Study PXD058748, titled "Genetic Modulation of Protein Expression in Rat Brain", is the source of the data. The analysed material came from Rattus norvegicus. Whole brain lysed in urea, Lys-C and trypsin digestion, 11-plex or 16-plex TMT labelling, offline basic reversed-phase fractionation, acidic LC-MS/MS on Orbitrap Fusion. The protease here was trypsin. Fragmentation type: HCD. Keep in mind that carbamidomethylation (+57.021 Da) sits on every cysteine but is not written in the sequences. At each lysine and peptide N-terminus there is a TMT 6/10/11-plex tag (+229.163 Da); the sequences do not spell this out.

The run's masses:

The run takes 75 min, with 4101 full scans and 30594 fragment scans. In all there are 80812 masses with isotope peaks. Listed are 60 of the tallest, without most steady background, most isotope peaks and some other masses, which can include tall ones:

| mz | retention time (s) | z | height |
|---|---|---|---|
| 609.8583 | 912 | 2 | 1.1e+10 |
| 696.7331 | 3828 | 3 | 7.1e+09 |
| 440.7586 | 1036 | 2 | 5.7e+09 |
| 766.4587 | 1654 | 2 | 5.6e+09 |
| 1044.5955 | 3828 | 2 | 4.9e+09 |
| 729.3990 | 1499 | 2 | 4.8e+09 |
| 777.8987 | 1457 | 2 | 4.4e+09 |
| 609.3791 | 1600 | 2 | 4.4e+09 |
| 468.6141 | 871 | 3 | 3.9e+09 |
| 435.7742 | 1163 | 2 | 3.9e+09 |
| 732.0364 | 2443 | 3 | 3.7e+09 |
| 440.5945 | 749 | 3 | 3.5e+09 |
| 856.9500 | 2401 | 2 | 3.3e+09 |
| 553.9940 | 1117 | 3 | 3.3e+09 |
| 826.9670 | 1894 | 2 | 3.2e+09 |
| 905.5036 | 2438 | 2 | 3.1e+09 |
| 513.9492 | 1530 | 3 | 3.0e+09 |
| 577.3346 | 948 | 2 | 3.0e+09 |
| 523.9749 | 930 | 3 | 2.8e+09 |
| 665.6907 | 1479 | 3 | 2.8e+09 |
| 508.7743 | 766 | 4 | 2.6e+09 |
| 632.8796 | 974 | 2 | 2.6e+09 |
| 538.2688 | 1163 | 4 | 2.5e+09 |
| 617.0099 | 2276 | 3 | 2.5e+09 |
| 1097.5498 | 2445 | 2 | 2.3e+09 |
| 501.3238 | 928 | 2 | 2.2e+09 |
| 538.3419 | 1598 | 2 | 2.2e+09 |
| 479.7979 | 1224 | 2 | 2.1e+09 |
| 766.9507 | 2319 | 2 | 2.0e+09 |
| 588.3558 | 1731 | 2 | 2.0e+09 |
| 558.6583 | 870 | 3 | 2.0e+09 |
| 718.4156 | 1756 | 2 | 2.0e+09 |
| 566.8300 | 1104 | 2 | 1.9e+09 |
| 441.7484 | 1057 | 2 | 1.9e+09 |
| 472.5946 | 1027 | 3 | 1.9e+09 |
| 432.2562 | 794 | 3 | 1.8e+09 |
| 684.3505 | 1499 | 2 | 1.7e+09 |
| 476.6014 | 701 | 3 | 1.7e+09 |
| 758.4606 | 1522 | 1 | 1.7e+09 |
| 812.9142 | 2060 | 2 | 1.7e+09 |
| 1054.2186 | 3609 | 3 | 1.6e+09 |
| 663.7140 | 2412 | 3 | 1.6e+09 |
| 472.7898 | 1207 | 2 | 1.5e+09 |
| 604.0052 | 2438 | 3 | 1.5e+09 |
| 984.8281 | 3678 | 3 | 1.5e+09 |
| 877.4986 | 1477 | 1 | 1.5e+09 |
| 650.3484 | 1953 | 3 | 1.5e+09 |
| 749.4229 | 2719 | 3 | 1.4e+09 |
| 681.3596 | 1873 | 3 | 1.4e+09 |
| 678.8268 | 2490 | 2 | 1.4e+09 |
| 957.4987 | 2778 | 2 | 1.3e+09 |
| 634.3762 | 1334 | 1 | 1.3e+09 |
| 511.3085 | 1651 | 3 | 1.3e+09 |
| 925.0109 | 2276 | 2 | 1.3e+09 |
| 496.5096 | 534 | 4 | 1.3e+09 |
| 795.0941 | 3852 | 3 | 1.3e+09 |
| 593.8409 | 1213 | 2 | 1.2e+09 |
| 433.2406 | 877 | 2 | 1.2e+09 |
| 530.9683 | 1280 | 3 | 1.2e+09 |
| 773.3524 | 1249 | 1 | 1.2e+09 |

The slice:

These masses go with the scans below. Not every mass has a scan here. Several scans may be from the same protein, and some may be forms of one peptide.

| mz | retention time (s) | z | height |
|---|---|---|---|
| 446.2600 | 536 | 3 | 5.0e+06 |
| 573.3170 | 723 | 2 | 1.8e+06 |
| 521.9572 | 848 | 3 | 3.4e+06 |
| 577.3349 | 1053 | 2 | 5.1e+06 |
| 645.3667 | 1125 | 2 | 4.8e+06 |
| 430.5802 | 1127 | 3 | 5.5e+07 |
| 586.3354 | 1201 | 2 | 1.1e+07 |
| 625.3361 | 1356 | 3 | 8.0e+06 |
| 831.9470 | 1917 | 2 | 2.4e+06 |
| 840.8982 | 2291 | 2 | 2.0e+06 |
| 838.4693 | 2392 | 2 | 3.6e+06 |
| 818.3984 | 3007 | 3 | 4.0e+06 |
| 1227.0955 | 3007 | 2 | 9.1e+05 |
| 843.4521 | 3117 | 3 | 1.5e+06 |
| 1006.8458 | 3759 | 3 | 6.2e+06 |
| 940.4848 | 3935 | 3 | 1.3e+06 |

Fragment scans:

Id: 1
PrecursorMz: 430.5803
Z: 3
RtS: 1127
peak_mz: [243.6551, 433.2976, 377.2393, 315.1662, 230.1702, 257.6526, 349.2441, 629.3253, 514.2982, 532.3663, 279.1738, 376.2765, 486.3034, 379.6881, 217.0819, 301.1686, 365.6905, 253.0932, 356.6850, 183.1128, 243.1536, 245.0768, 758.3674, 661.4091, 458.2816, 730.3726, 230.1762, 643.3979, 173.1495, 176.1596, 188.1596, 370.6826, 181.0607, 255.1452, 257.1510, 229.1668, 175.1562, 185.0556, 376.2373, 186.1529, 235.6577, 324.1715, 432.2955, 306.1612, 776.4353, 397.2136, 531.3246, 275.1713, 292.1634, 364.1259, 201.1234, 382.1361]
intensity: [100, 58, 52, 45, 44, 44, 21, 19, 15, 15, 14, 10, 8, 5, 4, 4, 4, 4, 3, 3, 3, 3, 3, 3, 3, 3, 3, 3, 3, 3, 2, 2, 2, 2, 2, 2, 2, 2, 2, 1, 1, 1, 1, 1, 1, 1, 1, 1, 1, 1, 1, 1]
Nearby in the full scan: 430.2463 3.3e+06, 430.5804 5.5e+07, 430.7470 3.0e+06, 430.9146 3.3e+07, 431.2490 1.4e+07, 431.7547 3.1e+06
ID: FHDEVGK (confidence 0.99)
From: Golgi associated, gamma adaptin ear containing, ARF binding protein 1 (Gga1, A0A8I6GLY6)
Assignments: 217.0819 is int. DE-CO, 230.1702 is tag ion, 245.0768 is int. DE, 253.0932 is int. HD, 257.6526 is b2++, 306.1612 is b3-H2O++, 315.1662 is b3++, 349.2441 is a1, 364.1259 is int. HDE-H2O, 370.6826 is b4-H2O++, 376.2765 is y1, 377.2393 is b1, 379.6881 is b4++, 382.1361 is int. HDE, 433.2976 is y2, 486.3034 is a2, 514.2982 is b2, 532.3663 is y3, 629.3253 is b3, 643.3979 is y4-H2O, 661.4091 is y4, 730.3726 is a4, 758.3674 is b4, 776.4353 is y5

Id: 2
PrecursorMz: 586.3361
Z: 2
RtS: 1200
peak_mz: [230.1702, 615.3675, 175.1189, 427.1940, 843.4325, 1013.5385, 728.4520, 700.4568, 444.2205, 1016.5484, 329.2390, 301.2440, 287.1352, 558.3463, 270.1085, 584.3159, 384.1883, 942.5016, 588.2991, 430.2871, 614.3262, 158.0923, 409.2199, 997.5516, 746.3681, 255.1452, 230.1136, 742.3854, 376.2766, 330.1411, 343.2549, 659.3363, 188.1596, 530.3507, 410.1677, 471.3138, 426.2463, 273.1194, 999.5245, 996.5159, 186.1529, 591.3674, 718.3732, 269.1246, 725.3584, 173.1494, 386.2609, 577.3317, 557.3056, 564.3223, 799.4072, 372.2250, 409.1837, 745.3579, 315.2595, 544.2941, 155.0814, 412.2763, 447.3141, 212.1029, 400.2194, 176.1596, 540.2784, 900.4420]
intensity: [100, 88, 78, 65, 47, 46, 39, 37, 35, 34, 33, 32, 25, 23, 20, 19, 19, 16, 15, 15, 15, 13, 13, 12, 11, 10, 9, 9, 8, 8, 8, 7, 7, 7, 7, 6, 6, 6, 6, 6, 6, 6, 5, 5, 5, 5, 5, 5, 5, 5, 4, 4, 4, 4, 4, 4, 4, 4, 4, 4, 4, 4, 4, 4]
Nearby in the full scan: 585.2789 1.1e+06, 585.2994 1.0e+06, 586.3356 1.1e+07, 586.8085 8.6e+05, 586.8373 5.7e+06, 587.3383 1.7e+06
ID: VTQGLPGDR (confidence 0.99)
From: Epithelial discoidin domain-containing receptor 1 (Ddr1, A6KT95)
Assignments: 155.0814 is int. PG, 158.0923 is y1-NH3, 175.1189 is y1, 212.1029 is int. TQ-H2O, 230.1136 is int. TQ, 230.1702 is tag ion, 269.1246 is int. TQG-H2O, 270.1085 is int. PGD, 273.1194 is y2-NH3, 287.1352 is int. TQG, 301.2440 is a1, 329.2390 is b1, 330.1411 is y3-NH3, 400.2194 is int. TQGL, 412.2763 is b2-H2O, 427.1940 is y4-NH3, 430.2871 is b2, 444.2205 is y4, 530.3507 is a3, 540.2784 is y5-NH3, 557.3056 is y5, 558.3463 is b3, 577.3317 is parent-H2O++, 614.3262 is y6, 615.3675 is b4, 700.4568 is a5, 725.3584 is y7-NH3, 728.4520 is b5, 742.3854 is y7, 843.4325 is y8, 997.5516 is b8
Looks chimeric with: GWDASPGPR (2+, m/z 586.31): 426.2463 is y4, 584.3159 is y6, 588.2991 is b3, 659.3363 is b4, 746.3681 is b5, 900.4420 is b7

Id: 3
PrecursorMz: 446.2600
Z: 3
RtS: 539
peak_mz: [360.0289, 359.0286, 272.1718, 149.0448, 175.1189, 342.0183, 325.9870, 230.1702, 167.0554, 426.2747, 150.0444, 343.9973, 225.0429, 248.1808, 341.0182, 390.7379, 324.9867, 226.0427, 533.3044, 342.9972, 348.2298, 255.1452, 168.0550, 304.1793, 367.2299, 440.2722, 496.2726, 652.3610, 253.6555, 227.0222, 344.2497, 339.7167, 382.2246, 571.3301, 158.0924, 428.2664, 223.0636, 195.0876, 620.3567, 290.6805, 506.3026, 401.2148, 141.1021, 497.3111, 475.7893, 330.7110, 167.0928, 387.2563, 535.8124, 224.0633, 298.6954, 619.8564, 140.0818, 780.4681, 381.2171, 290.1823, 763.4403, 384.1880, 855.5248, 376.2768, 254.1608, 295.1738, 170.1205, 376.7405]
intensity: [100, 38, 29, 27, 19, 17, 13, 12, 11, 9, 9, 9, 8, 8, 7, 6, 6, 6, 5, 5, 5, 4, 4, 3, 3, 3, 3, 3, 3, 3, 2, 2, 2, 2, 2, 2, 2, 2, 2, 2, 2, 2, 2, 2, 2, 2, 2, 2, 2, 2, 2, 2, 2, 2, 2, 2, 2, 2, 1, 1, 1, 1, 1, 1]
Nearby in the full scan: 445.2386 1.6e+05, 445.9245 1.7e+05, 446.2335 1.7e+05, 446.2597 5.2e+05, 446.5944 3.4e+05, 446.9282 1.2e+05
ID: RHTVGVADPR (confidence 0.98)
From: Serine/threonine-protein kinase SIK3 (Sik3, M0RD40)
Assignments: 158.0924 is y1-NH3, 175.1189 is y1, 230.1702 is tag ion, 253.6555 is b2-NH3++, 254.1608 is y2-H2O, 255.1452 is y2-NH3, 272.1718 is y2, 304.1793 is b3-NH3++, 382.2246 is b5-NH3++, 390.7379 is b5++, 440.2722 is b6++, 475.7893 is b7++, 506.3026 is b2-NH3, 533.3044 is b8++, 763.4403 is b5-NH3, 780.4681 is b5

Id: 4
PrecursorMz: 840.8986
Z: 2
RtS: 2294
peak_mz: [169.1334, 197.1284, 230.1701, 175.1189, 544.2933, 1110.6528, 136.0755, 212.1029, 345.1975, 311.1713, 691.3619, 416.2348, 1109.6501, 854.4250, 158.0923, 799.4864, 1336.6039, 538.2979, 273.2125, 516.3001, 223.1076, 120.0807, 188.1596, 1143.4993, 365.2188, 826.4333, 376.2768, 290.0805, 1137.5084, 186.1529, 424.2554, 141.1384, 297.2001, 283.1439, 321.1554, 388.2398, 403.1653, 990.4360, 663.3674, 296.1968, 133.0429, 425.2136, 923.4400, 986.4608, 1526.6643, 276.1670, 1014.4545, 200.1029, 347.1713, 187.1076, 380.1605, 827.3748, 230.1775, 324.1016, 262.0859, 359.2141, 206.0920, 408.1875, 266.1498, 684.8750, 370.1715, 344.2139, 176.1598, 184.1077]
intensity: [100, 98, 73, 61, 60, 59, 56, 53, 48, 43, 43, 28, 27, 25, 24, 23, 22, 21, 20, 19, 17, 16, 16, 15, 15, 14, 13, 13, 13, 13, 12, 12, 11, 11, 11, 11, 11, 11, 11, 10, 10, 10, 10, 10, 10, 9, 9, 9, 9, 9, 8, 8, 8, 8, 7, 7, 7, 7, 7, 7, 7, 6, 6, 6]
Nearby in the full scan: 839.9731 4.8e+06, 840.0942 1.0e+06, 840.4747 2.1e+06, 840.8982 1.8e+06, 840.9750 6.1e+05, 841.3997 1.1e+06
ID: DAQFYCELSYR (confidence 0.99)
From: Cell surface glycoprotein MUC18 (Mcam, Q9EPF2)
Assignments: 120.0807 is immonium F, 133.0429 is immonium C(cam), 136.0755 is immonium Y, 158.0923 is y1-NH3, 175.1189 is y1, 230.1701 is tag ion, 321.1554 is y2-NH3, 345.1975 is b1, 347.1713 is int. AQF, 388.2398 is a2, 403.1653 is int. CEL, 408.1875 is y3-NH3, 416.2348 is b2, 425.2136 is y3, 516.3001 is a3, 538.2979 is y4, 544.2933 is b3, 663.3674 is a4, 691.3619 is b4, 826.4333 is a5, 827.3748 is y6, 854.4250 is b5, 986.4608 is a6, 990.4360 is y7, 1014.4545 is b6, 1137.5084 is y8, 1143.4993 is b7, 1336.6039 is y10

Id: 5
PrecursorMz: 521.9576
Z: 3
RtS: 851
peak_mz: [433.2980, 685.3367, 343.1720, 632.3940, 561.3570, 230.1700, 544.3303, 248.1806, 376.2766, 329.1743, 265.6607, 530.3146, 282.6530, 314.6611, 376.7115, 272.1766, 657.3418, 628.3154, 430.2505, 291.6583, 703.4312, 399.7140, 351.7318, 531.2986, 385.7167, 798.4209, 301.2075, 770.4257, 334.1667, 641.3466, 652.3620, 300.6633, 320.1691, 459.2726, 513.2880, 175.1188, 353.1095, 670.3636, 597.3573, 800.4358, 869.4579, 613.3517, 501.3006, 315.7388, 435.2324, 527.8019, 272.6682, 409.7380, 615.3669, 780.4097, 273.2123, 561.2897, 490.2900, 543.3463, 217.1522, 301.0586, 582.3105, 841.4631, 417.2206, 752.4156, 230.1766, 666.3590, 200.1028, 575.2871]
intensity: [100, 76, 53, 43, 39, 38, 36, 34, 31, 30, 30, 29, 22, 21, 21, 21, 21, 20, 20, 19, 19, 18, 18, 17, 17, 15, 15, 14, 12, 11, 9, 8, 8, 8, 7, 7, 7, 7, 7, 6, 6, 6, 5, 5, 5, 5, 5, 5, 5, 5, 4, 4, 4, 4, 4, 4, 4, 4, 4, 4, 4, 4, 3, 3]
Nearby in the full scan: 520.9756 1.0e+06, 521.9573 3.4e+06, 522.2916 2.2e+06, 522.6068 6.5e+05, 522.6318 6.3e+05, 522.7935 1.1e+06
ID: AEM[Oxidation]NGLAAQGK (confidence 0.99)
From: Fructose-bisphosphate aldolase C (Aldoc, P09117)
Assignments: 217.1522 is y2++, 230.1700 is tag ion, 272.6682 is y3-NH3++, 273.2123 is a1, 301.2075 is b1, 376.2766 is y1, 430.2505 is b2, 433.2980 is y2, 513.2880 is b3-CH4SO, 543.3463 is y3-H2O, 544.3303 is y3-NH3, 561.3570 is y3, 615.3669 is y4-NH3, 632.3940 is y4, 703.4312 is y5

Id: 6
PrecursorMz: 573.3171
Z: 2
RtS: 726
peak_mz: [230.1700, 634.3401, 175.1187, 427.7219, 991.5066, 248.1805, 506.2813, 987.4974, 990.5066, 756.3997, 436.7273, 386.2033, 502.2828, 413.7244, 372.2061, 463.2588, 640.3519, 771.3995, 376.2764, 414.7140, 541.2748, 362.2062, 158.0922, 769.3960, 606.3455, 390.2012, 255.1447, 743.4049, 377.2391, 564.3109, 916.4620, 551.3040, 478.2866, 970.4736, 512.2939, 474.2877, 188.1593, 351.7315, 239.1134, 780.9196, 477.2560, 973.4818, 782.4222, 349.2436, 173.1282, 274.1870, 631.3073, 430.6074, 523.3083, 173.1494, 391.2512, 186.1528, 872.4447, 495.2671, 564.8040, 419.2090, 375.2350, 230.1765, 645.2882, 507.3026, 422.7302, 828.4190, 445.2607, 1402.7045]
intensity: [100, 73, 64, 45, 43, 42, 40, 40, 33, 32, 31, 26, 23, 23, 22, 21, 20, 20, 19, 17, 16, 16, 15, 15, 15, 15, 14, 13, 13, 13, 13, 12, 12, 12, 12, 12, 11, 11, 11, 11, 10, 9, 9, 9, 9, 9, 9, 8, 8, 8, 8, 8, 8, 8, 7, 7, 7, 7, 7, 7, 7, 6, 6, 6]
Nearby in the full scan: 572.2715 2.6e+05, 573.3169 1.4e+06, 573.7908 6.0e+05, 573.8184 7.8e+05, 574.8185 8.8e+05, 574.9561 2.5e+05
ID: FEQHTVR (confidence 0.99)
From: Mitofusin-2 (Mfn2, Q8R500)
Assignments: 158.0922 is y1-NH3, 175.1187 is y1, 230.1700 is tag ion, 274.1870 is y2, 349.2436 is a1, 375.2350 is y3, 377.2391 is b1, 386.2033 is b4++, 427.7219 is b5-H2O++, 436.7273 is b5++, 477.2560 is b6-H2O++, 478.2866 is a2, 495.2671 is y4-NH3, 506.2813 is b2, 512.2939 is y4, 564.3109 is parent-H2O++, 564.8040 is parent-NH3++, 606.3455 is a3, 634.3401 is b3, 640.3519 is y5, 743.4049 is a4, 769.3960 is y6, 771.3995 is b4, 872.4447 is b5

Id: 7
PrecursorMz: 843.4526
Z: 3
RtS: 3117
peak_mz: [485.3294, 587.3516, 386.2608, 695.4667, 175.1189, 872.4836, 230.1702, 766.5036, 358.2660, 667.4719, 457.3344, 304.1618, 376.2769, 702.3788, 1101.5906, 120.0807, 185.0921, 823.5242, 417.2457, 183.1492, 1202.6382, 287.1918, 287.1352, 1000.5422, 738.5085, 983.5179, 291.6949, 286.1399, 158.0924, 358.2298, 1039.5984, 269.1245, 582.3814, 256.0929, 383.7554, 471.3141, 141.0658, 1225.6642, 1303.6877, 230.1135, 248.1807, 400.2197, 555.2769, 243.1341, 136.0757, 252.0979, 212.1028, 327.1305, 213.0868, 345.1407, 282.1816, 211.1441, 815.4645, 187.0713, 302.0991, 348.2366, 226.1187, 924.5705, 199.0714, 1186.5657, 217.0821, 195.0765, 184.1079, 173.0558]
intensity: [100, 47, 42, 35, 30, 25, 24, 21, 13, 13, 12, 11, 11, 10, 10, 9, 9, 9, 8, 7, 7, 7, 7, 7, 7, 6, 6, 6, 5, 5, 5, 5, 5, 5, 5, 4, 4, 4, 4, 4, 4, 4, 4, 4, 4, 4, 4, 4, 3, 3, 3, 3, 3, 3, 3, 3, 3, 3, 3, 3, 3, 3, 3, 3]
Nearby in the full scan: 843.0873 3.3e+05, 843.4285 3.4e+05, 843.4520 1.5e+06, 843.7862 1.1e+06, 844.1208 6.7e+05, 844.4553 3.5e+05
ID: GVVPLAGTDGETTTQGLDGLLER (confidence 0.99)
From: Fructose-bisphosphate aldolase C (Aldoc, P09117)
Assignments: 158.0924 is y1-NH3, 173.0558 is int. DG, 175.1189 is y1, 183.1492 is int. PL-CO, 187.0713 is int. GE, 199.0714 is int. TD-H2O, 211.1441 is int. PL, 212.1028 is int. TQ-H2O, 217.0821 is int. TD, 230.1135 is int. TQ, 230.1702 is tag ion, 243.1341 is int. LE, 282.1816 is int. PLA, 286.1399 is int. GLD, 287.1352 is y2-NH3, 287.1918 is b1, 302.0991 is int. DGE, 304.1618 is y2, 345.1407 is int. AGTD, 358.2660 is a2, 386.2608 is b2, 400.2197 is y3-NH3, 417.2457 is y3, 457.3344 is a3, 485.3294 is b3, 555.2769 is int. PLAGTD, 582.3814 is b4, 587.3516 is y5, 667.4719 is a5, 695.4667 is b5, 702.3788 is y6, 738.5085 is a6, 766.5036 is b6, 815.4645 is y7, 823.5242 is b7, 872.4836 is y8, 924.5705 is b8, 983.5179 is y9-NH3, 1000.5422 is y9, 1039.5984 is b9, 1101.5906 is y10, 1202.6382 is y11, 1225.6642 is b11, 1303.6877 is y12

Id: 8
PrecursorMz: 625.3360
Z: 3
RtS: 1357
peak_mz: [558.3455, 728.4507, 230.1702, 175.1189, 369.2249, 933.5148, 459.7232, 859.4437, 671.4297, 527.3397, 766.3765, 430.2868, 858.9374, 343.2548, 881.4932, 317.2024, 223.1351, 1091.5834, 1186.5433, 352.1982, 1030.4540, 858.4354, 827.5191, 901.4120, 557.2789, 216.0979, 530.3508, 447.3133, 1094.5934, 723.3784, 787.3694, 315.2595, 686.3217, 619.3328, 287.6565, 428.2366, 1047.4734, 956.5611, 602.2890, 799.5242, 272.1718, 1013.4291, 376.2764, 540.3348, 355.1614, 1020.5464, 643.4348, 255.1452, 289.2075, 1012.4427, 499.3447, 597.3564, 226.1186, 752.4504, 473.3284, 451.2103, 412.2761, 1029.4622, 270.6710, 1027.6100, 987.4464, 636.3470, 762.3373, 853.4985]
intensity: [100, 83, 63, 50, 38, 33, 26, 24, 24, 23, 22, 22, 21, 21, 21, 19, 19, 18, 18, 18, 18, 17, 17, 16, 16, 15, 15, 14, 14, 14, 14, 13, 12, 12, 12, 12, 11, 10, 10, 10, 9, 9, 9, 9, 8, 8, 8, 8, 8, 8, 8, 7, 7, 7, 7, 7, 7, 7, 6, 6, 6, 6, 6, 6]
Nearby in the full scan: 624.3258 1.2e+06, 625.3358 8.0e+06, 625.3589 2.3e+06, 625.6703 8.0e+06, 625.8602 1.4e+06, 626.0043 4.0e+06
ID: LSQIGVENTEENRR (confidence 0.99)
From: Fructose-bisphosphate aldolase C (Aldoc, P09117)
Assignments: 175.1189 is y1, 216.0979 is int. SQ, 223.1351 is y3++, 230.1702 is tag ion, 287.6565 is y4++, 315.2595 is a1, 343.2548 is b1, 412.2761 is b2-H2O, 428.2366 is y3-NH3, 430.2868 is b2, 451.2103 is y7-NH3++, 459.7232 is y7++, 530.3508 is a3, 540.3348 is b3-H2O, 557.2789 is y4-NH3, 558.3455 is b3, 602.2890 is y10++, 619.3328 is parent-H2O+++, 643.4348 is a4, 671.4297 is b4, 686.3217 is y5-NH3, 728.4507 is b5, 766.3765 is y13++, 787.3694 is y6-NH3, 799.5242 is a6, 827.5191 is b6, 901.4120 is y7-NH3, 956.5611 is b7, 1029.4622 is y8-H2O, 1030.4540 is y8-NH3, 1047.4734 is y8, 1186.5433 is y10-NH3

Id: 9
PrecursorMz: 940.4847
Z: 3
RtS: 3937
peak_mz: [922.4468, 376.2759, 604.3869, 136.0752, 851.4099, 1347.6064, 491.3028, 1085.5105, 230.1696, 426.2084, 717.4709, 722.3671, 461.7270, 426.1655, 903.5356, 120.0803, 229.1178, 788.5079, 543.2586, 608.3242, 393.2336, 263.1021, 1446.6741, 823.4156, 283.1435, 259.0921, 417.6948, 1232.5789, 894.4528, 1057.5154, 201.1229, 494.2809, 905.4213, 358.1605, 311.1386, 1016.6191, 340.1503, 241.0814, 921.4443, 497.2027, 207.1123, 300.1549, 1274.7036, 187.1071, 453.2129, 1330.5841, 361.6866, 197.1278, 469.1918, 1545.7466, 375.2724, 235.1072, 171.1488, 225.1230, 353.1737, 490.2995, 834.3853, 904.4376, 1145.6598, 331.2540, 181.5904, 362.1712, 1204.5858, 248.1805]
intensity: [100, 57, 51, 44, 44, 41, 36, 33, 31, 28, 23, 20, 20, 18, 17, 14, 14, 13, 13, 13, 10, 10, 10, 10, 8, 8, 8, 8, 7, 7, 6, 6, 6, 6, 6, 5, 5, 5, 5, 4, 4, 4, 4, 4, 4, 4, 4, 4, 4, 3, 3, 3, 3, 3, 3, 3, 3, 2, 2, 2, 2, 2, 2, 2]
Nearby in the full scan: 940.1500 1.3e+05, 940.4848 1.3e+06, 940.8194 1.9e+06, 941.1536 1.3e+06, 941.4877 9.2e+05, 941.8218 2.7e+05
ID: YTNNEAYFDVVEEIDAIIDK (confidence 0.99)
From: AP-3 complex subunit mu-2 (Ap3m2, P53678) (or a close relative)
Assignments: 120.0803 is immonium F, 136.0752 is immonium Y, 201.1229 is int. VE-CO, 207.1123 is int. AY-CO, 229.1178 is int. VE, 230.1696 is tag ion, 235.1072 is int. AY, 241.0814 is int. EE-H2O, 259.0921 is int. EE, 263.1021 is int. FD, 283.1435 is int. YF-CO, 300.1549 is int. IDA, 311.1386 is int. YF, 340.1503 is int. VEE-H2O, 358.1605 is int. VEE, 362.1712 is int. FDV, 376.2759 is y1, 393.2336 is b1, 426.1655 is int. YFD, 491.3028 is y2, 494.2809 is b2, 497.2027 is int. AYFD, 604.3869 is y3, 608.3242 is b3, 717.4709 is y4, 722.3671 is b4, 788.5079 is y5, 823.4156 is a5, 834.3853 is b5-NH3, 851.4099 is b5, 894.4528 is a6, 903.5356 is y6, 904.4376 is b6-H2O, 905.4213 is b6-NH3, 922.4468 is b6, 1016.6191 is y7, 1057.5154 is a7, 1085.5105 is b7, 1145.6598 is y8, 1204.5858 is a8, 1232.5789 is b8, 1274.7036 is y9, 1330.5841 is b9-NH3, 1347.6064 is b9, 1446.6741 is b10, 1545.7466 is b11

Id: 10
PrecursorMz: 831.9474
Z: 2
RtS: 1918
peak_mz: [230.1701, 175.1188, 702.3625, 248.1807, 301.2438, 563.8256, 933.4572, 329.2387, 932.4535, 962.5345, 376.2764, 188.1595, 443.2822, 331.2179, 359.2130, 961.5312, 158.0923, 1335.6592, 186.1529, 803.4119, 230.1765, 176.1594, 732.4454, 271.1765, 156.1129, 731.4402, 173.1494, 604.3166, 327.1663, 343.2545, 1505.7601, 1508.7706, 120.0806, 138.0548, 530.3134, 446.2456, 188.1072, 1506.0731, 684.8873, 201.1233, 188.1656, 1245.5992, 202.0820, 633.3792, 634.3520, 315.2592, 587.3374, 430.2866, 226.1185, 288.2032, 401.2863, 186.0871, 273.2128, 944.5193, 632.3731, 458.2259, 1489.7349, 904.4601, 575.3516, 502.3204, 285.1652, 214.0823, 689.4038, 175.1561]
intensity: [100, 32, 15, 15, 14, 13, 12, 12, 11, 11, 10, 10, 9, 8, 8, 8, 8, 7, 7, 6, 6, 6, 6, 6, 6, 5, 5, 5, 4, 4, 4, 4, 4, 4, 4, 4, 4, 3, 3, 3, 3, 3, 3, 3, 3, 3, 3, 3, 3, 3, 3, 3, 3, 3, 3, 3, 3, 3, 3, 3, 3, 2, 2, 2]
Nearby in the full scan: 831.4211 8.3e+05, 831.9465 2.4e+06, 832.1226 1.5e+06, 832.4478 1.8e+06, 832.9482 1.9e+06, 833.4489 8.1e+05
ID: VNSGDTEVGSSLLR (confidence 0.99)
From: E3 ubiquitin-protein ligase MYCBP2 (Mycbp2, A0A8I6A4L1)
Assignments: 158.0923 is y1-NH3, 175.1188 is y1, 230.1701 is tag ion, 271.1765 is y2-NH3, 288.2032 is y2, 301.2438 is a1, 329.2387 is b1, 401.2863 is y3, 443.2822 is b2, 502.3204 is a3, 530.3134 is b3, 575.3516 is y5, 587.3374 is b4, 632.3731 is y6, 702.3625 is b5, 731.4402 is y7, 803.4119 is b6, 904.4601 is a7, 932.4535 is b7, 933.4572 is b7 isotope, 961.5312 is y9

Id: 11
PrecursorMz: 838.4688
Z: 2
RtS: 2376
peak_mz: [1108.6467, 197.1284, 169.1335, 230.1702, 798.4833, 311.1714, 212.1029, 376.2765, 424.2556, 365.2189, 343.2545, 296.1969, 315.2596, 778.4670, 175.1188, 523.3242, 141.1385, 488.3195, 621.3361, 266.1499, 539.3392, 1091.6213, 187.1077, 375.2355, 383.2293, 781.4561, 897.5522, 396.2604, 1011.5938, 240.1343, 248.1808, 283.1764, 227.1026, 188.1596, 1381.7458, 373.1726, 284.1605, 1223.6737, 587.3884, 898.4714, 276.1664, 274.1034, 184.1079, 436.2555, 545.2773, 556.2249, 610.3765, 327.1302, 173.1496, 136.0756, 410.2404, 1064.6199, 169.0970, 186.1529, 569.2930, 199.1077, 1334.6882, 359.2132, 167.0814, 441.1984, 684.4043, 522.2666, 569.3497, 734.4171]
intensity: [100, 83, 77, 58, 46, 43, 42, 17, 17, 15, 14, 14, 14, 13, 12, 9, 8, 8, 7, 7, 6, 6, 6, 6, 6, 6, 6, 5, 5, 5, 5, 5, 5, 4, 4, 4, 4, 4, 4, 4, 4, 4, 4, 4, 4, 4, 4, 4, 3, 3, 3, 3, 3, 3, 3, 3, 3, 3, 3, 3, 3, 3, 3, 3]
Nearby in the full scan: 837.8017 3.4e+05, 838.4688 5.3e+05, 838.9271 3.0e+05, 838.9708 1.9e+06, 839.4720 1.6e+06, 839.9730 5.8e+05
ID: LPEVDDPAAYK (confidence 0.90)
From: Receptor-type tyrosine-protein phosphatase N2 (Ptprn2, Q63475)
Assignments: 136.0756 is immonium Y, 230.1702 is tag ion, 315.2596 is a1, 343.2545 is b1, 376.2765 is y1, 539.3392 is y2, 569.3497 is b3, 610.3765 is y3, 778.4670 is y5, 898.4714 is b6

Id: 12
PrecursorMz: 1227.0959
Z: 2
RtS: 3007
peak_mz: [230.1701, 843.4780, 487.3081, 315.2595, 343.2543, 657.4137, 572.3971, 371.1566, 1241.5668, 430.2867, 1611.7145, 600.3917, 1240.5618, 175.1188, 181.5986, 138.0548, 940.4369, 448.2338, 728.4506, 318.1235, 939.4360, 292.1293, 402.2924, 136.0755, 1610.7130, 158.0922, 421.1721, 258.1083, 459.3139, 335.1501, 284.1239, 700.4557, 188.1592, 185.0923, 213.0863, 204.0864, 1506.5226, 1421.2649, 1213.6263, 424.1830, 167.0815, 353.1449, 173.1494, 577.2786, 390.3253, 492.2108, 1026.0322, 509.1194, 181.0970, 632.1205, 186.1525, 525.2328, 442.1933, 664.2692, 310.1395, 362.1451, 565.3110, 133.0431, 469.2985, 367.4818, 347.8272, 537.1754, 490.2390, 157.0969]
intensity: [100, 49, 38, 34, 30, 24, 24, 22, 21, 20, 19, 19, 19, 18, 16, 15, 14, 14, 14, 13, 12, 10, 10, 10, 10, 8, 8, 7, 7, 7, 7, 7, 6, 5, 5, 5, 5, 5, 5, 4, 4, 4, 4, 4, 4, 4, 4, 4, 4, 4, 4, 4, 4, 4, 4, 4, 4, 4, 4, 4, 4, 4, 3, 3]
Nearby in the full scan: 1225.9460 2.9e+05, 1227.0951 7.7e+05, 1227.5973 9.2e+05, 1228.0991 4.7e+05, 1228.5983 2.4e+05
ID: LSGLGADPSADATEAYQELCR (confidence 0.99)
From: Receptor-type tyrosine-protein phosphatase N2 (Ptprn2, Q63475)
Assignments: 133.0431 is immonium C(cam), 136.0755 is immonium Y, 157.0969 is int. PS-CO, 158.0922 is y1-NH3, 167.0815 is int. PS-H2O, 175.1188 is y1, 185.0923 is int. PS, 213.0863 is int. DP, 230.1701 is tag ion, 258.1083 is int. QE, 284.1239 is int. ADP, 292.1293 is int. YQ, 315.2595 is a1, 318.1235 is y2-NH3, 335.1501 is y2, 343.2543 is b1, 371.1566 is int. ADPS, 402.2924 is a2, 421.1721 is int. YQE, 430.2867 is b2, 442.1933 is int. PSADA, 448.2338 is y3, 459.3139 is a3, 469.2985 is b3-H2O, 487.3081 is b3, 492.2108 is int. EAYQ, 572.3971 is a4, 577.2786 is y4, 600.3917 is b4, 657.4137 is b5, 700.4557 is a6, 728.4506 is b6, 843.4780 is b7, 939.4360 is y7, 940.4369 is y7 isotope, 1213.6263 is b11, 1240.5618 is y10, 1241.5668 is y10 isotope, 1610.7130 is y14

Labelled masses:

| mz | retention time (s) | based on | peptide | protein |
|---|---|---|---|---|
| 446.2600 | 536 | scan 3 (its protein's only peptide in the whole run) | RHTVGVADPR | Sik3 (rests on one peptide) |
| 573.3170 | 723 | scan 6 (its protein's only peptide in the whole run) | FEQHTVR | Mfn2 (rests on one peptide) |
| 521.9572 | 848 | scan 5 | AEM[Oxidation]NGLAAQGK | Aldoc |
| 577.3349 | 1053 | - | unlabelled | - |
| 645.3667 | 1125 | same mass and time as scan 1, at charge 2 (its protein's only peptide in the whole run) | FHDEVGK | Gga1 (rests on one peptide) |
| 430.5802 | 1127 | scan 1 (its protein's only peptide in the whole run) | FHDEVGK | Gga1 (rests on one peptide) |
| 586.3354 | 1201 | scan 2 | VTQGLPGDR | Ddr1 |
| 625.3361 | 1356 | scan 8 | LSQIGVENTEENRR | Aldoc |
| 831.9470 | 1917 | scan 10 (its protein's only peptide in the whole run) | VNSGDTEVGSSLLR | Mycbp2 (rests on one peptide) |
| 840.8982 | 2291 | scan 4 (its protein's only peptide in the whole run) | DAQFYCELSYR | Mcam (rests on one peptide) |
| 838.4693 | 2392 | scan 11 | LPEVDDPAAYK | Ptprn2 |
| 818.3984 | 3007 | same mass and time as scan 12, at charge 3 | LSGLGADPSADATEAYQELCR | Ptprn2 |
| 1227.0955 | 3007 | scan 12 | LSGLGADPSADATEAYQELCR | Ptprn2 |
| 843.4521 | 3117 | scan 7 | GVVPLAGTDGETTTQGLDGLLER | Aldoc |
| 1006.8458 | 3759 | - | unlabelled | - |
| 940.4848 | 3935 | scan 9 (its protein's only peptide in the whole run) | YTNNEAYFDVVEEIDAIIDK | Ap3m2 (or a close relative) (rests on one peptide) |

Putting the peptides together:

- Scans 5, 7 and 8: 3 peptides of Fructose-bisphosphate aldolase C (Aldoc, P09117). These scans cover residues 44-57, 112-134 and 332-342 of its 363 residues.
- Scans 11 and 12: 2 peptides of Receptor-type tyrosine-protein phosphatase N2 (Ptprn2, Q63475). These scans cover residues 368-378 and 640-660 of its 1004 residues.